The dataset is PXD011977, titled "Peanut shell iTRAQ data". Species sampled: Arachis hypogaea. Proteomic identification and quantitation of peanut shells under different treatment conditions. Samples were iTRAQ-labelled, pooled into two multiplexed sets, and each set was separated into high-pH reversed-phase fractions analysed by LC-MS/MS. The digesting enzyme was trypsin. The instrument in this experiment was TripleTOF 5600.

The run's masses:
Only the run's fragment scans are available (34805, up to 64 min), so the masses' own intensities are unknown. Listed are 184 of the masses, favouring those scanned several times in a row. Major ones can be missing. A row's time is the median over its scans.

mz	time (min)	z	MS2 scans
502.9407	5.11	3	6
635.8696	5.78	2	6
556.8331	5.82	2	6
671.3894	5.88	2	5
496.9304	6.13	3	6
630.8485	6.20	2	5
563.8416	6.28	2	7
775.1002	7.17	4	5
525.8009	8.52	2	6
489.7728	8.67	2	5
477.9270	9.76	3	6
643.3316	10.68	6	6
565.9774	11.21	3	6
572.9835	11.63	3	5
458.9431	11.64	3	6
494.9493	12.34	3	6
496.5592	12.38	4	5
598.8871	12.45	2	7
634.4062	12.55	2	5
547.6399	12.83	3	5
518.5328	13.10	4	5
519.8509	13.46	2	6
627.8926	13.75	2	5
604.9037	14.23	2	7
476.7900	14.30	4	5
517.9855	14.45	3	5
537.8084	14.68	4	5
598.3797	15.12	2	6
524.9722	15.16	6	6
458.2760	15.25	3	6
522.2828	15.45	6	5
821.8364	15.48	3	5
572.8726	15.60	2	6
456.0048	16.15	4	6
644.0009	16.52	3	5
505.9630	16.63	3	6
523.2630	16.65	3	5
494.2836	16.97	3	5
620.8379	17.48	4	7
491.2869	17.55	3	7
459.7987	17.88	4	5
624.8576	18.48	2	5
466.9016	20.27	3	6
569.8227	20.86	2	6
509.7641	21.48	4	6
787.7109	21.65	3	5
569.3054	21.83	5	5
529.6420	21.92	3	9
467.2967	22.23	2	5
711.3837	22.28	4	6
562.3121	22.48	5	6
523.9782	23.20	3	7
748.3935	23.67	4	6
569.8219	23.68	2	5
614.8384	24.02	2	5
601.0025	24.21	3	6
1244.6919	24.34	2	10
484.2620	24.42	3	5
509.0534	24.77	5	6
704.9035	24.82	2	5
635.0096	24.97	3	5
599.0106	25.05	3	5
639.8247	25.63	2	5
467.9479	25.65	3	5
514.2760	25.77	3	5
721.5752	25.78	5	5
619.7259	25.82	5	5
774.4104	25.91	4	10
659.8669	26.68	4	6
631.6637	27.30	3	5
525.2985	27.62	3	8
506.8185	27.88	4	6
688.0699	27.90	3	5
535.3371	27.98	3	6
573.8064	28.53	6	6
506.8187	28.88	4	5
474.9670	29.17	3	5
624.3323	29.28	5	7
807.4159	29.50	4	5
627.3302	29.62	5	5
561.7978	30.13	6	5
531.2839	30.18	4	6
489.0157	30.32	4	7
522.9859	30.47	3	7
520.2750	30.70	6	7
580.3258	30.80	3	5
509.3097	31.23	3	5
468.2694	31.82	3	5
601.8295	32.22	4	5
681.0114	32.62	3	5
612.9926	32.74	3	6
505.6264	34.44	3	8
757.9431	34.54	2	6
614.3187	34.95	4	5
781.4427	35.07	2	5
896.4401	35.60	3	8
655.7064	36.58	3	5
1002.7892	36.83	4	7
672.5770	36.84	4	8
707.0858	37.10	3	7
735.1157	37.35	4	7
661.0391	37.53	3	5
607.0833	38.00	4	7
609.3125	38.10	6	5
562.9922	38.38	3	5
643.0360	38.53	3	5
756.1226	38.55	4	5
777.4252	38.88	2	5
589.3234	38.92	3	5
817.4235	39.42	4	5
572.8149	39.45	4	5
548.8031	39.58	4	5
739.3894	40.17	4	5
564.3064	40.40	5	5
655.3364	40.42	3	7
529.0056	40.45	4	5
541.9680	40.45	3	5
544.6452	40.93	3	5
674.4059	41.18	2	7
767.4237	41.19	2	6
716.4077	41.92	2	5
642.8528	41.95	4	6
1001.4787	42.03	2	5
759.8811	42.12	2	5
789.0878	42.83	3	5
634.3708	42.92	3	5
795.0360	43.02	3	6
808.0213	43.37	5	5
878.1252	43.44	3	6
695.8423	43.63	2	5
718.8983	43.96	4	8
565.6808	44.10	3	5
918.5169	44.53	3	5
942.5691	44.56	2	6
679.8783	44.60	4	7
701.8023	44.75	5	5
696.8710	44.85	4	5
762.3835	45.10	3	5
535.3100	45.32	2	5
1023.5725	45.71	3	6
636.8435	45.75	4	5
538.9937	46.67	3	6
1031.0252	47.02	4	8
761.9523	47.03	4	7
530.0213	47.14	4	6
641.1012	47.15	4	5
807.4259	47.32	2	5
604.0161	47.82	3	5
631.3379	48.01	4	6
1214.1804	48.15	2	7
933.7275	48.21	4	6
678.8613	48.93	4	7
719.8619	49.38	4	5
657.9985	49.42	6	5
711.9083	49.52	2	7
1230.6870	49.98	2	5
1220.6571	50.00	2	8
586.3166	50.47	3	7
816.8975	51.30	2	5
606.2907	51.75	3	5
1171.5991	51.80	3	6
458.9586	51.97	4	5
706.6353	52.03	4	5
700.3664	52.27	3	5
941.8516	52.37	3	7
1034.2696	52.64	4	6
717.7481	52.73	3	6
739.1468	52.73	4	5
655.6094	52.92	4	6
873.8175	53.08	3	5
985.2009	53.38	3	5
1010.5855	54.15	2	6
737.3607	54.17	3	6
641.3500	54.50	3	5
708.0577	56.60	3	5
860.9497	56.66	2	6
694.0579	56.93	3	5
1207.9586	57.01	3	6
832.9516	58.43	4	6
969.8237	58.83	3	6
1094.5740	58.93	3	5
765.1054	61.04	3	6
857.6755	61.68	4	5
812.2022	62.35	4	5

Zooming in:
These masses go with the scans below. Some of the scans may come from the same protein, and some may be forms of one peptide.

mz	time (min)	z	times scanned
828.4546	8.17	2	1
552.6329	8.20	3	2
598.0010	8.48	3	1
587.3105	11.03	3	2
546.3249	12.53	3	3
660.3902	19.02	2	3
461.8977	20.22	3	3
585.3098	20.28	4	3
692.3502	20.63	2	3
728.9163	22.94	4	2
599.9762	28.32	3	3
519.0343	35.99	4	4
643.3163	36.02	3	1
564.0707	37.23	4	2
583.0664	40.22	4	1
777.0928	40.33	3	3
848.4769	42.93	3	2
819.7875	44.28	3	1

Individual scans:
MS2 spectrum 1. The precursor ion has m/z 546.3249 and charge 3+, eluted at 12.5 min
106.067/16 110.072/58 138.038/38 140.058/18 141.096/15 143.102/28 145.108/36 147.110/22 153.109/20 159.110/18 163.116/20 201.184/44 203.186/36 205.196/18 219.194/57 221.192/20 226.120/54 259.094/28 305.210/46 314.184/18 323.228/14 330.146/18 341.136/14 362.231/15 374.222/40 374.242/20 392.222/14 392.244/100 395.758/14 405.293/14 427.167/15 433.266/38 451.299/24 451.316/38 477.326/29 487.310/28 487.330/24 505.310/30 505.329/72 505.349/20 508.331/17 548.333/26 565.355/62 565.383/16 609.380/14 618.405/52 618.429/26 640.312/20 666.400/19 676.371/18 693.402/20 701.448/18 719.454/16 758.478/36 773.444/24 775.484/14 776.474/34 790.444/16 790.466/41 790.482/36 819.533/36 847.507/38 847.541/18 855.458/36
Ion assignments:
392.244,b1
505.329,b2
565.355,y2
618.405,b3
305.210,cleaved tag
790.466,y4
847.507,b6
451.316,y1
758.478,b5-H2O
776.474,b5
477.326,a2
487.310,b2-H2O
548.333,y2-NH3
773.444,y4-NH3
693.402,y3
701.448,b4-H2O
719.454,b4
Best candidate: [+304.2054]-SILTGAPQNK[+304.2054], very high, 99%

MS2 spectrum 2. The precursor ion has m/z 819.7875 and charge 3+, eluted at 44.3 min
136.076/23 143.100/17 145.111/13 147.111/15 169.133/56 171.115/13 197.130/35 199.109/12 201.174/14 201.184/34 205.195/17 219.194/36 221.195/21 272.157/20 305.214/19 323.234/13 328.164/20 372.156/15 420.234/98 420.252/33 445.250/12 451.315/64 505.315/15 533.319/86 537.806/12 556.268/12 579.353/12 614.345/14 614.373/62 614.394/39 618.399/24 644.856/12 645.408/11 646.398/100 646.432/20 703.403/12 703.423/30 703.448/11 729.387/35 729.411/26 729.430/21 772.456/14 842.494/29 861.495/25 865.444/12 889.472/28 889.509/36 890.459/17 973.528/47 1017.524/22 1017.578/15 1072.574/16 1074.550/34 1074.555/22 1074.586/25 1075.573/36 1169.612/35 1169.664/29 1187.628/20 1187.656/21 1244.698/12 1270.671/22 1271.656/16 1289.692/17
Ion assignments:
646.398,b3
420.234,b1
533.319,b2
451.315,y1
614.373,y2
169.133,internal-PV-CO
973.528,y5
889.509,b6
197.130,internal-PV
703.423,b4
1169.664,y7
842.494,y4
729.411,y3
861.495,a6
1074.586,b8
136.076,immonium Y
1270.671,b10-H2O
1187.656,b9
272.157,internal-GLT
1271.656,b10-NH3
Best candidate: [+304.2054]-DLIGN[+0.9840]AQGLTPVMLDYK[+304.2054], high, 90%

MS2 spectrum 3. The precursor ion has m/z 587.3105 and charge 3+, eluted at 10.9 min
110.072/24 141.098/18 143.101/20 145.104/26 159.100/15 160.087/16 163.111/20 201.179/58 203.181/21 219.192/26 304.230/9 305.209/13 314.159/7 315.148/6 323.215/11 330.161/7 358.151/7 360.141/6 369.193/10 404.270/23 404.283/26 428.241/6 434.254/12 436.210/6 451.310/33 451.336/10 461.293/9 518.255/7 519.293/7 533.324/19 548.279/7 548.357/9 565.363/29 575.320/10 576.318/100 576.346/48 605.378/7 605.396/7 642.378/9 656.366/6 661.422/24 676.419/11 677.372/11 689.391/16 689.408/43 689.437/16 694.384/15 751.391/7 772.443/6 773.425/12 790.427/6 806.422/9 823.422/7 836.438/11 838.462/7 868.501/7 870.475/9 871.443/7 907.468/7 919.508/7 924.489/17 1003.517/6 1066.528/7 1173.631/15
Ion assignments:
576.318,b3
689.408,b4
451.310,y1
565.363,y2
404.283,b1
924.489,y5
305.209,cleaved tag
677.372,y3-NH3
836.438,b5
461.293,b2
806.422,y4-NH3
907.468,y5-NH3
1066.528,b7
772.443,b5-CH4SO
Best candidate: [+304.2054]-VGDIM[+15.9949]TEENK[+304.2054], very high, 99%

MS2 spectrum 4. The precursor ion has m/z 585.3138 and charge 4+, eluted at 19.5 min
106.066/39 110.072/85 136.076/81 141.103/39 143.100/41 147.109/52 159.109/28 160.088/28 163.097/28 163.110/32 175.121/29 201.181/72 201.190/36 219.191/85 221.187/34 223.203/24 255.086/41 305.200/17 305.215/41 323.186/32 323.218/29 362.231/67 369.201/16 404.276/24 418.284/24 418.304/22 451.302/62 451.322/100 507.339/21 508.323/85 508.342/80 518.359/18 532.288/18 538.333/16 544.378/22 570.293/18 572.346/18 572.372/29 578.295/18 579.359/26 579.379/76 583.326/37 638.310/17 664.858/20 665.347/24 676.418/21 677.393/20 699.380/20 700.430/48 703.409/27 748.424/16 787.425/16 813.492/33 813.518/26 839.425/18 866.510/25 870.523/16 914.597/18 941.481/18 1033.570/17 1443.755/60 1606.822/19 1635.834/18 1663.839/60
Ion assignments:
451.322,y1
110.072,immonium H
136.076,immonium Y
508.342,y2
579.379,y3
362.231,b1
700.430,b4
305.215,cleaved tag
583.326,b8^2+
572.372,b3
813.518,b5
544.378,a3
676.418,y4
664.858,b9^2+
Best candidate: [+304.2054]-GPIQLTHNYNYGPAGK[+304.2054], very high, 99%

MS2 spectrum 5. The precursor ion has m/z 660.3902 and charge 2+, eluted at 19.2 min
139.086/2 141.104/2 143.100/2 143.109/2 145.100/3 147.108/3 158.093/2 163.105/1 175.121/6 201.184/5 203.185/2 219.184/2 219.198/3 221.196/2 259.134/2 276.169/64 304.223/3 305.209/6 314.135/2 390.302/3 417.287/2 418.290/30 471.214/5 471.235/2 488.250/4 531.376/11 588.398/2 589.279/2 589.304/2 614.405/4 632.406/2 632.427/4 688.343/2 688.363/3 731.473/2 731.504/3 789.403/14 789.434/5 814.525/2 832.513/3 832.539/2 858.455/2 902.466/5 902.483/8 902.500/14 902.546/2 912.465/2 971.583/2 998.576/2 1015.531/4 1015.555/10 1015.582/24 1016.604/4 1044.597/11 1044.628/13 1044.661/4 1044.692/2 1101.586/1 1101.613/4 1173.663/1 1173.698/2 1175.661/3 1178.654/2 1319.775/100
Ion assignments:
276.169,y2
418.290,b1
902.500,y8
789.403,y7
1044.628,b7
531.376,b2
175.121,y1
471.214,y4-NH3
488.250,y4
632.427,b3
731.504,b4
390.302,a1
688.363,y6
832.539,b5
314.135,internal-TPD
589.304,y5
158.093,y1-NH3
814.525,b5-H2O
Best candidate: [+304.2054]-LITVTPDTR, very high, 99%

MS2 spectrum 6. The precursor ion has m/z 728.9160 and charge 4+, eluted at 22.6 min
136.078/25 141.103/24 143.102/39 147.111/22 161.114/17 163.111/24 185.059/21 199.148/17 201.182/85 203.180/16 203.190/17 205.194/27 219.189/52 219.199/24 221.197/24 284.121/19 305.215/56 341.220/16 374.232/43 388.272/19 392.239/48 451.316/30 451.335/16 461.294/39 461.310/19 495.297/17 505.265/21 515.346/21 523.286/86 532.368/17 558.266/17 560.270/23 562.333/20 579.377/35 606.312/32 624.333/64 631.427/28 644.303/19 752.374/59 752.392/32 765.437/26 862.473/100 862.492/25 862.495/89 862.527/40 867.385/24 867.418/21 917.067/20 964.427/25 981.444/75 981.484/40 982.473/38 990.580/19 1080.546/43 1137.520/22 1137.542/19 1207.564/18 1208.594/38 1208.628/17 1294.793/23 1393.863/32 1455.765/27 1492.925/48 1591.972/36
Ion assignments:
862.495,y5
523.286,b2
981.444,b6
624.333,b3
305.215,cleaved tag
1492.925,y8
392.239,b1
1080.546,b7
1208.594,b9
1591.972,y9
579.377,y2
606.312,b3-H2O
752.392,b4
1393.863,y7
451.316,y1
765.437,y4
964.427,b6-NH3
1294.793,y6
505.265,b2-H2O
867.418,b5
917.067,y12^2+
1137.542,b8
495.297,a2
341.220,internal-VGAL
Best candidate: [+304.2054]-SMTQN[+0.9840]NVGALVVVK[+304.2054]PGEQK[+304.2054], high, 90%; else [+304.2054]-SMTQNN[+0.9840]VGALVVVK[+304.2054]PGEQK[+304.2054], very low, 5%
Positional isomers that this scan does not fully resolve.

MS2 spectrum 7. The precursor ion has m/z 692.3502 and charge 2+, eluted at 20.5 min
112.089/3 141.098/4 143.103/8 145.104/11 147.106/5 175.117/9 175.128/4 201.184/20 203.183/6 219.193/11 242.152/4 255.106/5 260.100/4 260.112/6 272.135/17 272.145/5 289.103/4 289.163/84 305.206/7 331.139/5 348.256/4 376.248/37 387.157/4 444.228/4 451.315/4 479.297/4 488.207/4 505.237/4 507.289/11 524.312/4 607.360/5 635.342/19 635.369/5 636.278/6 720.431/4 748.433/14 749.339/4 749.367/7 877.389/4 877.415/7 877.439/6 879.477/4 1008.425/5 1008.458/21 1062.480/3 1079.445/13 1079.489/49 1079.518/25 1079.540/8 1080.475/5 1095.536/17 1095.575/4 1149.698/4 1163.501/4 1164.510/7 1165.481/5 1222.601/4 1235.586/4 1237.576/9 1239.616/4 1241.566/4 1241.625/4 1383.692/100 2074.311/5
Ion assignments:
1383.692,p
289.163,y2
376.248,b1
1008.458,y8
635.342,b3
1095.536,b7
272.135,y2-NH3
748.433,b4
507.289,b2
175.117,y1
877.415,y7
749.367,y6
636.278,y5
607.360,a3
879.477,b5
348.256,a1
488.207,y4-NH3
505.237,y4
242.152,internal-QL
387.157,y3-NH3
479.297,a2
Best candidate: [+304.2054]-AMQLMTDNR, very high, 99%

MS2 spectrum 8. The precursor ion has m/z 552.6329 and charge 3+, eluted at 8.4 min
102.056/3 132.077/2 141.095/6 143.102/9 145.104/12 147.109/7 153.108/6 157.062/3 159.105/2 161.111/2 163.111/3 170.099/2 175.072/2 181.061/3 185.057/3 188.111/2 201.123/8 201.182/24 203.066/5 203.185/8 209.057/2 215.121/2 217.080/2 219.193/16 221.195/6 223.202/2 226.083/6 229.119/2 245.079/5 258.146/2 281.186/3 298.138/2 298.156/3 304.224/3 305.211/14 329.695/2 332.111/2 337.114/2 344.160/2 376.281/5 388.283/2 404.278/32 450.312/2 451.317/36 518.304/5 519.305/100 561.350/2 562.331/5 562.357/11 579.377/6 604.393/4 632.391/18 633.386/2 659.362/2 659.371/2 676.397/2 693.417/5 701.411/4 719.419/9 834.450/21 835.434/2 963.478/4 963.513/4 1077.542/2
Ion assignments:
519.305,b2
451.317,y1
404.278,b1
834.450,b5
632.391,b3
305.211,cleaved tag
562.357,y2-NH3
719.419,b4
201.123,internal-IS
579.377,y2
203.066,internal-SD
693.417,y3
376.281,a1
604.393,a3
701.411,b4-H2O
963.478,b6
102.056,immonium E
185.057,internal-SD-H2O
332.111,internal-SDE
229.119,internal-DI
676.397,y3-NH3
1077.542,b7
175.072,internal-SD-CO
Best candidate: [+304.2054]-VDISDENQK[+304.2054], very high, 99%

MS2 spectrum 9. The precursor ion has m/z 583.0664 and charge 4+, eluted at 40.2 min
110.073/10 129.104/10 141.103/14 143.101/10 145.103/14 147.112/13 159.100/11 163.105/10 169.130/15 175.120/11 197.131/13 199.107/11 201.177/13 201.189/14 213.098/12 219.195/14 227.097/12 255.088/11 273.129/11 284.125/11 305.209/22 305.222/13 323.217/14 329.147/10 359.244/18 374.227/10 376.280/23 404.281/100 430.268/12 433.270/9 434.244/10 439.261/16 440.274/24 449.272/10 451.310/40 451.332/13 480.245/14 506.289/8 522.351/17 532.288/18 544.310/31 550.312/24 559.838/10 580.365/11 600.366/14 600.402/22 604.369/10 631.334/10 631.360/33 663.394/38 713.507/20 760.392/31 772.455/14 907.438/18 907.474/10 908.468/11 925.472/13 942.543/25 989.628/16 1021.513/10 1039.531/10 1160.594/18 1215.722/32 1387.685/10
Ion assignments:
404.281,b1
631.360,y6
544.310,y5
760.392,y7
376.280,a1
600.402,b3
359.244,y3
1160.594,y11
480.245,internal-PEGPV
175.120,y1
284.125,internal-PEG
907.474,y8
Best candidate: [+304.2054]-VPVLETPEGPVFESNAIAR, very high, 99%

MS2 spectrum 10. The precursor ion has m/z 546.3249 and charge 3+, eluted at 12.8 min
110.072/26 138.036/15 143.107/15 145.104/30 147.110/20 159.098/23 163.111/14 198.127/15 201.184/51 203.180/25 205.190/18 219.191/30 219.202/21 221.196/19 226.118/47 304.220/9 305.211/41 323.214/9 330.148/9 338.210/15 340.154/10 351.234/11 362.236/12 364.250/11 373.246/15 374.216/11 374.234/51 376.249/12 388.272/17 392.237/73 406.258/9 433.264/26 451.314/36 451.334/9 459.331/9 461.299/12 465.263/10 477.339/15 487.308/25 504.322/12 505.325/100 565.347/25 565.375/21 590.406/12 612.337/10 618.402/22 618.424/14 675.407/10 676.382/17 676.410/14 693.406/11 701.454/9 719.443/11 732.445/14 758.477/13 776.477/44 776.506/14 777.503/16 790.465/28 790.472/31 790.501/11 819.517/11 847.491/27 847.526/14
Same precursor as scan 1 and at about the same time. Recurring here: scan 1's b3, b4, b5, b6, y1, y2, y3 and y4.
Ion assignments:
505.325,b2
392.237,b1
226.118,internal-GAP
776.477,b5
305.211,cleaved tag
451.314,y1
790.472,y4
487.308,b2-H2O
565.347,y2
618.402,b3
676.382,y3-NH3
477.339,a2
847.526,b6
758.477,b5-H2O
590.406,a3
719.443,b4
693.406,y3
819.517,a6
364.250,a1
675.407,y3-H2O
701.454,b4-H2O
Best candidate: [+304.2054]-SILTGAPQNK[+304.2054], very high, 99%

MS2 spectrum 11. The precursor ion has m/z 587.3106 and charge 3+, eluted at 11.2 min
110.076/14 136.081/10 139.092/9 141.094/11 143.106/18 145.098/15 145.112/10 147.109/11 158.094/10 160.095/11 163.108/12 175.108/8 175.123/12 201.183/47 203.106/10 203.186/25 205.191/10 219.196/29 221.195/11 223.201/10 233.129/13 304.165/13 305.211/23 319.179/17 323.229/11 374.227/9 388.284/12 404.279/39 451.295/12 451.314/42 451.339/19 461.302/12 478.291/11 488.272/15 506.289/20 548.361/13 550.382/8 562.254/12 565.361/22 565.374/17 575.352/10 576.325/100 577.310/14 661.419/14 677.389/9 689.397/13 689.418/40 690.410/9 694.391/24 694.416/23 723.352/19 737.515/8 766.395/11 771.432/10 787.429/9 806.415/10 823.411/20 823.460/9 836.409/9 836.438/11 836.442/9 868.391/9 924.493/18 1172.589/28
The same precursor as scan 3 and at about the same time. The peaks in common include that scan's b1, b2, b3, b4, b5, y1, y2 and y5.
Ion assignments:
576.325,b3
451.314,y1
689.418,b4
404.279,b1
305.211,cleaved tag
694.416,y3
565.361,y2
924.493,y5
661.419,a4
461.302,b2
806.415,y4-NH3
677.389,y3-NH3
823.460,y4
836.442,b5
Best candidate: [+304.2054]-VGDIM[+15.9949]TEENK[+304.2054], very high, 99%

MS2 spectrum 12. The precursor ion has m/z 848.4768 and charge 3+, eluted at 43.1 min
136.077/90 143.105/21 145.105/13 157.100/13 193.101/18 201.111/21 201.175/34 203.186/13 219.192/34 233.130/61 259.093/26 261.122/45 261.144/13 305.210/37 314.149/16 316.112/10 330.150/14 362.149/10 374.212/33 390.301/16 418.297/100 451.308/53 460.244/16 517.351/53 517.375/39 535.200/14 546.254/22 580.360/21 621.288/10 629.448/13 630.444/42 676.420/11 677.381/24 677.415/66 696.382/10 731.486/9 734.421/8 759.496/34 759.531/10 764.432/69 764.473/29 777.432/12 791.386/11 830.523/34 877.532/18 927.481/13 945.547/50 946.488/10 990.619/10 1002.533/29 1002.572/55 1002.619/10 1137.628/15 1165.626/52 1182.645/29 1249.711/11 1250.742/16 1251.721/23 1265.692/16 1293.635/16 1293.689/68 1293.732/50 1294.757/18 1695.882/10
Ion assignments:
418.297,b1
136.077,immonium Y
764.432,y4
1293.689,b9
677.415,y3
233.130,internal-PY-CO
1002.572,b7
1165.626,b8
945.547,b6
261.122,internal-PY
630.444,b3
517.375,b2
305.210,cleaved tag
830.523,b5
759.496,b4
374.212,y4-NH3^2+
580.360,y2
877.532,y5
390.301,a1
1250.742,y8
990.619,y6
316.112,internal-EAD
1695.882,y12-H2O
Best candidate: [+304.2054]-IVLEADGYQPYLISPEK[+304.2054], very high, 99%

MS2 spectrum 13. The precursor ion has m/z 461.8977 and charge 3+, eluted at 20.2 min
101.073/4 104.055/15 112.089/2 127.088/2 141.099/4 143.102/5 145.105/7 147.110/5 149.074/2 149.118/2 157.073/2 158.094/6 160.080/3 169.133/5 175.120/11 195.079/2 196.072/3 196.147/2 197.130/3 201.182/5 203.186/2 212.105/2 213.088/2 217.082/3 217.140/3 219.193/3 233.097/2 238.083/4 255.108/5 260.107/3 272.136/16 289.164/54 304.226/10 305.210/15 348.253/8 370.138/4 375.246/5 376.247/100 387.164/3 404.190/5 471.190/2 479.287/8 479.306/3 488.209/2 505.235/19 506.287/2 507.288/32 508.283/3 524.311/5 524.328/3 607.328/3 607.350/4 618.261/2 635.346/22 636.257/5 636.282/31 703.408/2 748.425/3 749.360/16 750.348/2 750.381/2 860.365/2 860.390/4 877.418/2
Same neutral mass as scan 7, at another charge and at about the same time. The peaks in common include that scan's b3, b4, y1, y2, y4, y5, y6 and y7.
Ion assignments:
376.247,b1
289.164,y2
507.288,b2
636.282,y5
635.346,b3
505.235,y4
272.136,y2-NH3
749.360,y6
305.210,cleaved tag
104.055,immonium M
175.120,y1
348.253,a1
479.287,a2
158.094,y1-NH3
404.190,y3
860.390,y7-NH3
607.350,a3
748.425,b4
387.164,y3-NH3
260.107,internal-MQ
217.082,internal-TD
488.209,y4-NH3
233.097,internal-MT
877.418,y7
618.261,y5-H2O
Best candidate: [+304.2054]-AMQLMTDNR, very high, 99%

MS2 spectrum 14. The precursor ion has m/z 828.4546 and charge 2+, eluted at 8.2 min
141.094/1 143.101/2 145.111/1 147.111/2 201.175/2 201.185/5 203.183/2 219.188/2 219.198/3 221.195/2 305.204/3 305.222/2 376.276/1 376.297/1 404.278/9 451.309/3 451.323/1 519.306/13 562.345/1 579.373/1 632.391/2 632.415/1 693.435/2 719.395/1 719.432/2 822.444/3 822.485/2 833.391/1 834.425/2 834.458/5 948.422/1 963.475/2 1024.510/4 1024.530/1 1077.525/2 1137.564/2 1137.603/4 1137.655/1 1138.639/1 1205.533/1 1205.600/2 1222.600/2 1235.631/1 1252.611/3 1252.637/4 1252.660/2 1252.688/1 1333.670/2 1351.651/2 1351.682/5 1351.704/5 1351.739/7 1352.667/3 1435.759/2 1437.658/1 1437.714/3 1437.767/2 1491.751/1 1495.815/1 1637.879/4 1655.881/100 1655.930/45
The same neutral mass as scan 8, at another charge and at about the same time. Recurring here: that scan's b2, b3, b4, b5, b6, b7, y1 and y2.
Ion assignments:
519.306,b2
404.278,b1
834.458,b5
1252.637,y8
1137.603,y7
963.475,b6
632.391,b3
719.432,b4
1077.525,b7
1205.600,b8
1024.530,y6
451.323,y1
562.345,y2-NH3
579.373,y2
Best candidate: [+304.2054]-VDISDENQK[+304.2054], very high, 99%

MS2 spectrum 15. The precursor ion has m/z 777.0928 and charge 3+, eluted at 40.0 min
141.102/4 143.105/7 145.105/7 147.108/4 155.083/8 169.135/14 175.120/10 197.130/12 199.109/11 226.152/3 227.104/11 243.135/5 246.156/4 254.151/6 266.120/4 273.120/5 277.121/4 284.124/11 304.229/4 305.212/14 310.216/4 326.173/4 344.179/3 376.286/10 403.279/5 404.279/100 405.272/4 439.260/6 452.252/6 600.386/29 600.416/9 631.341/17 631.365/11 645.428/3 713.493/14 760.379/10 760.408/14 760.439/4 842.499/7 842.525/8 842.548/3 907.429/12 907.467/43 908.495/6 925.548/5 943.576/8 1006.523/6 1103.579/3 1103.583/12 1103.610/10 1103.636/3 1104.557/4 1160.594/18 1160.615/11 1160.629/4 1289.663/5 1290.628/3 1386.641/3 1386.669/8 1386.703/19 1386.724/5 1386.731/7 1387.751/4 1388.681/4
Same neutral mass as scan 9, in a different charge state and at about the same time. The peaks in common include that scan's b1, y1, y7, y8 and y11.
Ion assignments:
404.279,b1
907.467,y8
1386.703,y13
631.341,y6
305.212,cleaved tag
169.135,internal-PV-CO
760.408,y7
713.493,b4
1103.583,y10
197.130,internal-PV
284.124,internal-PEG
227.104,internal-PE
199.109,internal-TP
1160.615,y11
376.286,a1
175.120,y1
155.083,internal-GP
943.576,b6
842.525,b5
1006.523,y9
254.151,internal-GPV
243.135,internal-LE
1289.663,y12
273.120,internal-SNA
925.548,b6-H2O
246.156,y2
326.173,internal-LET-H2O
344.179,internal-LET
Best candidate: [+304.2054]-VPVLETPEGPVFESNAIAR, very high, 99%

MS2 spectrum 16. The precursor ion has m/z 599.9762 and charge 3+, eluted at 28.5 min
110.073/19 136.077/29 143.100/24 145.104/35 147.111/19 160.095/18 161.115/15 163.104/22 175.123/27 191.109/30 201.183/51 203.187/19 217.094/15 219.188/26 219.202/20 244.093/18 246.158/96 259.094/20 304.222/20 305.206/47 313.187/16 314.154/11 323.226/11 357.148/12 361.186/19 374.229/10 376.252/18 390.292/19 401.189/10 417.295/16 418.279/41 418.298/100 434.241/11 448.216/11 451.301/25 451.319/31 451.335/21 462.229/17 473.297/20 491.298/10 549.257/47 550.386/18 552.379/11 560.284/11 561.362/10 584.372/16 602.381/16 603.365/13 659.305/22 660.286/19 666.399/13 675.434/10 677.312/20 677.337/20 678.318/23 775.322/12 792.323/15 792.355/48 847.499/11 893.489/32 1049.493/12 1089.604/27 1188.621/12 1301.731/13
Ion assignments:
418.298,b1
246.158,y2
792.355,y7
549.257,y5
893.489,b6
678.318,y6
361.186,y3
660.286,y6-H2O
462.229,y4
602.381,b3
584.372,b3-H2O
1049.493,y10
775.322,y7-NH3
Best candidate: [+304.2054]-IPSFSGLNQ[+0.9840]STDAR, moderate, 70%; else [+304.2054]-IPSFSGLN[+0.9840]QSTDAR, very low, 25%
Positional isomers that this scan does not fully resolve.

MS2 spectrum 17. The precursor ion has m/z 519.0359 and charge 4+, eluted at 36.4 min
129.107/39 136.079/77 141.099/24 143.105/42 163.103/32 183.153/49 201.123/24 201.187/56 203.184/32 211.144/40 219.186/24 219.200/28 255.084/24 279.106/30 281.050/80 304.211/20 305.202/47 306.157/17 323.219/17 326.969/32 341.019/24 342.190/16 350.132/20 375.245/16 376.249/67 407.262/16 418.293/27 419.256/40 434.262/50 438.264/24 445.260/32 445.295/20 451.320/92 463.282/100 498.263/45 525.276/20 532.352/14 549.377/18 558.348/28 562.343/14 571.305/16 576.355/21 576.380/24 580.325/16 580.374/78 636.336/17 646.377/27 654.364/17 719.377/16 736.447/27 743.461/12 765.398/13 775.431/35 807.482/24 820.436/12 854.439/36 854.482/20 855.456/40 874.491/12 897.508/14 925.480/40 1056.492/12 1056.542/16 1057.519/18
Ion assignments:
463.282,b2
451.320,y1
376.249,b1
925.480,b6
854.439,b5
558.348,b3-H2O
736.447,y4
807.482,y5
576.355,b3
350.132,internal-YN[+0.9840]A
1056.542,b7
562.343,y2-H2O
Best candidate: [+304.2054]-ASIYN[+0.9840]AMPLAGVEK[+304.2054], very high, 98%

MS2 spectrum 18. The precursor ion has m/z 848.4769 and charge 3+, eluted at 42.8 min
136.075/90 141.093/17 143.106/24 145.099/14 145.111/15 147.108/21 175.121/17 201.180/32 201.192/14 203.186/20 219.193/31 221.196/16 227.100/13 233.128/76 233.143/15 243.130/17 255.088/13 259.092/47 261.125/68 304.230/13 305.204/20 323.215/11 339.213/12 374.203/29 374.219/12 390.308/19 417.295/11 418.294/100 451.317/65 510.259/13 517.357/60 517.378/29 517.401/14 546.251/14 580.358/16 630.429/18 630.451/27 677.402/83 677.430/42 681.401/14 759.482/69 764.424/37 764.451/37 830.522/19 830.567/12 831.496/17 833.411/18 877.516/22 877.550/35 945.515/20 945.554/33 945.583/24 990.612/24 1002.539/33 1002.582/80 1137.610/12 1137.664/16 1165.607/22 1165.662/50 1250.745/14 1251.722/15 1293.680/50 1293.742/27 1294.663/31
Same precursor as scan 12 and at about the same time. Shared peaks include that scan's b6, b7, b9, y2, y3, y5, y6 and y8.
Ion assignments:
418.294,b1
136.075,immonium Y
677.402,y3
1002.582,b7
233.128,internal-PY-CO
759.482,b4
261.125,internal-PY
451.317,y1
517.357,b2
1293.680,b9
1165.662,b8
764.451,y4
945.554,b6
630.451,b3
990.612,y6
877.516,y5
390.308,a1
830.522,b5
580.358,y2
1250.745,y8
374.219,y4-NH3^2+
339.213,y3^2+
Best candidate: [+304.2054]-IVLEADGYQPYLISPEK[+304.2054], very high, 99%

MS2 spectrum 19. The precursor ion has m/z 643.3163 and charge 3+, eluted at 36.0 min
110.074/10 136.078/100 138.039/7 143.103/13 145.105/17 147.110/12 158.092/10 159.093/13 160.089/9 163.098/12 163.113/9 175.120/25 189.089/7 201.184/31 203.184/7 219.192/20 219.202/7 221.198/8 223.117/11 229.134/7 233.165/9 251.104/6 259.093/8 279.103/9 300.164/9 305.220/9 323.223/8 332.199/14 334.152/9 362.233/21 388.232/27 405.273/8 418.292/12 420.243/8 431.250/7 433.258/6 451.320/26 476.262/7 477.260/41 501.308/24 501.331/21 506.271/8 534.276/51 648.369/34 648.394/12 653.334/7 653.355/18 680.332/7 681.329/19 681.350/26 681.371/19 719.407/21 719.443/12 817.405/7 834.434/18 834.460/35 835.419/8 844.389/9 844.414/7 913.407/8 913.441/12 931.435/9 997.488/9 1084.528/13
Ion assignments:
136.078,immonium Y
534.276,b3
477.260,b2
388.232,y4
681.350,b4
175.120,y1
501.308,y5
719.407,y7
362.233,b1
834.434,y8
653.355,a4
1084.528,y10
648.394,y6
913.441,b6-H2O
158.092,y1-NH3
931.435,b6
300.164,y3-NH3
844.414,b5
817.405,y8-NH3
Best candidate: [+304.2054]-GN[+0.9840]GFYSYN[+0.9840]AFIAAAR, very high, 98%

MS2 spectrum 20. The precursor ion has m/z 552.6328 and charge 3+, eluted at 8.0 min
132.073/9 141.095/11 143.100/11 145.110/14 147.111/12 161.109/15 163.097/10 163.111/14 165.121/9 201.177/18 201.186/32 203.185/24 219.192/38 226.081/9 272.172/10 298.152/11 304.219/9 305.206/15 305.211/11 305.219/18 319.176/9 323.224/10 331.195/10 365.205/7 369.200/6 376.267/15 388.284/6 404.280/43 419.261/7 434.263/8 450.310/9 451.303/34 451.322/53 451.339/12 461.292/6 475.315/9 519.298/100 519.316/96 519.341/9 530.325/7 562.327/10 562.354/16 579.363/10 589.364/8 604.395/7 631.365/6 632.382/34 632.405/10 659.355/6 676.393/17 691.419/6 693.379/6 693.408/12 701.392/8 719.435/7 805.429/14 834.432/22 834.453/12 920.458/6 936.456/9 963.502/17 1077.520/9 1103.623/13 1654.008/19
Same precursor as scan 8 and at about the same time. Recurring here: scan 8's b1, b2, b3, b4, b5, b7, y1 and y3.
Ion assignments:
519.316,b2
451.322,y1
404.280,b1
632.382,b3
676.393,y3-NH3
963.502,b6
562.354,y2-NH3
805.429,y4-NH3
834.453,b5
693.408,y3
305.211,cleaved tag
1077.520,b7
604.395,a3
719.435,b4
920.458,y5-NH3
Best candidate: [+304.2054]-VDISDENQK[+304.2054], very high, 99%

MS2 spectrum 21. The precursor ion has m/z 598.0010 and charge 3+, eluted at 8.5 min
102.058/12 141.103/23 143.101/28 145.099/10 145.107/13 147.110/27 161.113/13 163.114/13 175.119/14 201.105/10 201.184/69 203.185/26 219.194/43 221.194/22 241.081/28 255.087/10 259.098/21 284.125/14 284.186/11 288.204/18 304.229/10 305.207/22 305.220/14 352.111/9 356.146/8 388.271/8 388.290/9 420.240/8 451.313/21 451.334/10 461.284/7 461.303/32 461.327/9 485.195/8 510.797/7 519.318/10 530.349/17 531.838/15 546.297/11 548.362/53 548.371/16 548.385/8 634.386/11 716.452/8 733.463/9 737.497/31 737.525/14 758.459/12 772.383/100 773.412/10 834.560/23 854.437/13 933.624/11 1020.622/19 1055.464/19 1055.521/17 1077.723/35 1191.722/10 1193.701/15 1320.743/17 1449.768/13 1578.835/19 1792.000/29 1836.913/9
Ion assignments:
772.383,y6
1792.000,p
834.560,b2
1020.622,b4
288.204,y2
1055.521,y9
175.119,y1
737.525,b1
546.297,y4
Best candidate: [+304.2054]-K[+304.2054]PADPEEELR, very high, 99%

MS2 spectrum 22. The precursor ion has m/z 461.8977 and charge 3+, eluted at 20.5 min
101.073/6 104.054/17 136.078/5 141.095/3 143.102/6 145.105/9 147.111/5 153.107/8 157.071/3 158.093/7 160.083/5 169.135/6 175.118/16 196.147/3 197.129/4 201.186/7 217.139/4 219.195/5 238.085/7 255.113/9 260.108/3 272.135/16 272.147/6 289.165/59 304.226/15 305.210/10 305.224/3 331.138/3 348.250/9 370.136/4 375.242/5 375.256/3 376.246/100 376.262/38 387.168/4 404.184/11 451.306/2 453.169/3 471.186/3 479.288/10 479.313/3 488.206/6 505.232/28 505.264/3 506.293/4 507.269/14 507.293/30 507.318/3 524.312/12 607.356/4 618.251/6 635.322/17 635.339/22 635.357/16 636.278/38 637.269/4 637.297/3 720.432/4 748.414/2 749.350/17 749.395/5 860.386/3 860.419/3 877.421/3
The same precursor as scan 13 and at about the same time. The peaks in common include that scan's b3, y1, y2, y3, y4, y5, y6 and y7.
Ion assignments:
376.246,b1
289.165,y2
636.278,y5
507.293,b2
505.232,y4
104.054,immonium M
749.350,y6
635.357,b3
175.118,y1
272.135,y2-NH3
404.184,y3
479.288,a2
348.250,a1
158.093,y1-NH3
488.206,y4-NH3
607.356,a3
387.168,y3-NH3
860.386,y7-NH3
877.421,y7
260.108,internal-MQ
Best candidate: [+304.2054]-AMQLMTDNR, very high, 99%

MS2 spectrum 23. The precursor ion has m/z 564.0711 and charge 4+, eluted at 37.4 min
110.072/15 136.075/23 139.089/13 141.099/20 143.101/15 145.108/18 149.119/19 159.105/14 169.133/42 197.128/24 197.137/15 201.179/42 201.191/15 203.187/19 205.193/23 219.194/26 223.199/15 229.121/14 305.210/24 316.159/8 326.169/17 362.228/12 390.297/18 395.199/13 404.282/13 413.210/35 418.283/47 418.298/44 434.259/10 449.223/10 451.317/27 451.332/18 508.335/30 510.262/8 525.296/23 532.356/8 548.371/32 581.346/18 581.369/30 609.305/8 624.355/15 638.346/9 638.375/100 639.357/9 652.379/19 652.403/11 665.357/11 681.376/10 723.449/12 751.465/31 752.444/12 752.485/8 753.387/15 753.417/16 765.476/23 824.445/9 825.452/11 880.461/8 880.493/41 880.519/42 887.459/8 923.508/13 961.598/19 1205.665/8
Ion assignments:
548.371,y2
451.317,y1
305.210,cleaved tag
136.075,immonium Y
525.296,b2
753.417,b4
624.355,b3
923.508,b6
362.228,b1
824.445,b5
Best candidate: [+304.2054]-GYVEAVLNSLAANVPK[+304.2054], high, 90%
Further peaks fit a co-eluting peptide: [+304.2054]-LYGIEPVESPVLSGGK[+304.2054]/4 at m/z 564.08, with y2 508.335, b3 638.375, b4 751.465, y5 765.476, y7 961.598, b8 1205.665

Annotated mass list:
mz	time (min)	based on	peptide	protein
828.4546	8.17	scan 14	[+304.2054]-VDISDENQK[+304.2054]	Elongation factor 1-gamma (A0A444XX41)
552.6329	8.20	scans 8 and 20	[+304.2054]-VDISDENQK[+304.2054]	Elongation factor 1-gamma (A0A444XX41)
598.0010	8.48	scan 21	[+304.2054]-K[+304.2054]PADPEEELR	dynamin GTPase (A0A445AYL0)
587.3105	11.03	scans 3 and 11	[+304.2054]-VGDIM[+15.9949]TEENK[+304.2054]	CBS domain-containing protein (A0A444YBV0)
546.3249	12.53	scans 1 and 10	[+304.2054]-SILTGAPQNK[+304.2054]	dynamin GTPase (A0A445AYL0)
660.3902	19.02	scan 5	[+304.2054]-LITVTPDTR	CBS domain-containing protein (A0A444YBV0)
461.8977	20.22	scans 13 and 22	[+304.2054]-AMQLMTDNR	CBS domain-containing protein (A0A444YBV0)
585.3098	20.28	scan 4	[+304.2054]-GPIQLTHNYNYGPAGK[+304.2054]	chitinase (A0A445EU47)
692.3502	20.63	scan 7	[+304.2054]-AMQLMTDNR	CBS domain-containing protein (A0A444YBV0)
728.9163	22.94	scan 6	[+304.2054]-SMTQN[+0.9840]NVGALVVVK[+304.2054]PGEQK[+304.2054] (site uncertain)	CBS domain-containing protein (A0A444YBV0)
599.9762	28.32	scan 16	[+304.2054]-IPSFSGLNQ[+0.9840]STDAR (site uncertain)	Phosphoserine aminotransferase (A0A444WUY4)
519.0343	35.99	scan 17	[+304.2054]-ASIYN[+0.9840]AMPLAGVEK[+304.2054]	Phosphoserine aminotransferase (A0A444WUY4)
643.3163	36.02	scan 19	[+304.2054]-GN[+0.9840]GFYSYN[+0.9840]AFIAAAR	chitinase (A0A445EU47)
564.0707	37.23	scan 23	[+304.2054]-GYVEAVLNSLAANVPK[+304.2054]	dynamin GTPase (A0A445AYL0)
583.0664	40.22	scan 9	[+304.2054]-VPVLETPEGPVFESNAIAR	Elongation factor 1-gamma (A0A444XX41)
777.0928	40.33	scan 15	[+304.2054]-VPVLETPEGPVFESNAIAR	Elongation factor 1-gamma (A0A444XX41)
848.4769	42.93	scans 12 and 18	[+304.2054]-IVLEADGYQPYLISPEK[+304.2054]	dynamin GTPase (A0A445AYL0)
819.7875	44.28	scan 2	[+304.2054]-DLIGN[+0.9840]AQGLTPVMLDYK[+304.2054]	Phosphoserine aminotransferase (A0A444WUY4)

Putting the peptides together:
- Scans 1, 10, 12, 18, 21 and 23: 4 peptides of dynamin GTPase (Ahy_B01g056286, A0A445AYL0). These scans cover residues 273-282, 394-410, 724-733 and 741-756 of its 914 residues.
- Scans 2, 16 and 17: 3 peptides of Phosphoserine aminotransferase (Ahy_Scaffold1g107191, A0A444WUY4). These scans cover residues 192-205, 273-289 and 397-410 of its 423 residues.
- Scans 3, 5, 6, 7, 11, 13 and 22: 4 peptides of CBS domain-containing protein (Ahy_B07g087366, A0A444YBV0). These scans cover residues 86-104, 131-149 and 153-161 of its 206 residues.
- Scans 4 and 19: 2 peptides of chitinase (Ahy_A01g003889, A0A445EU47). These scans cover residues 111-125 and 200-215 of its 328 residues.
- Scans 8, 9, 14, 15 and 20: 2 peptides of Elongation factor 1-gamma (Ahy_B08g089274, A0A444XX41). These scans cover residues 78-96 and 412-420 of its 445 residues.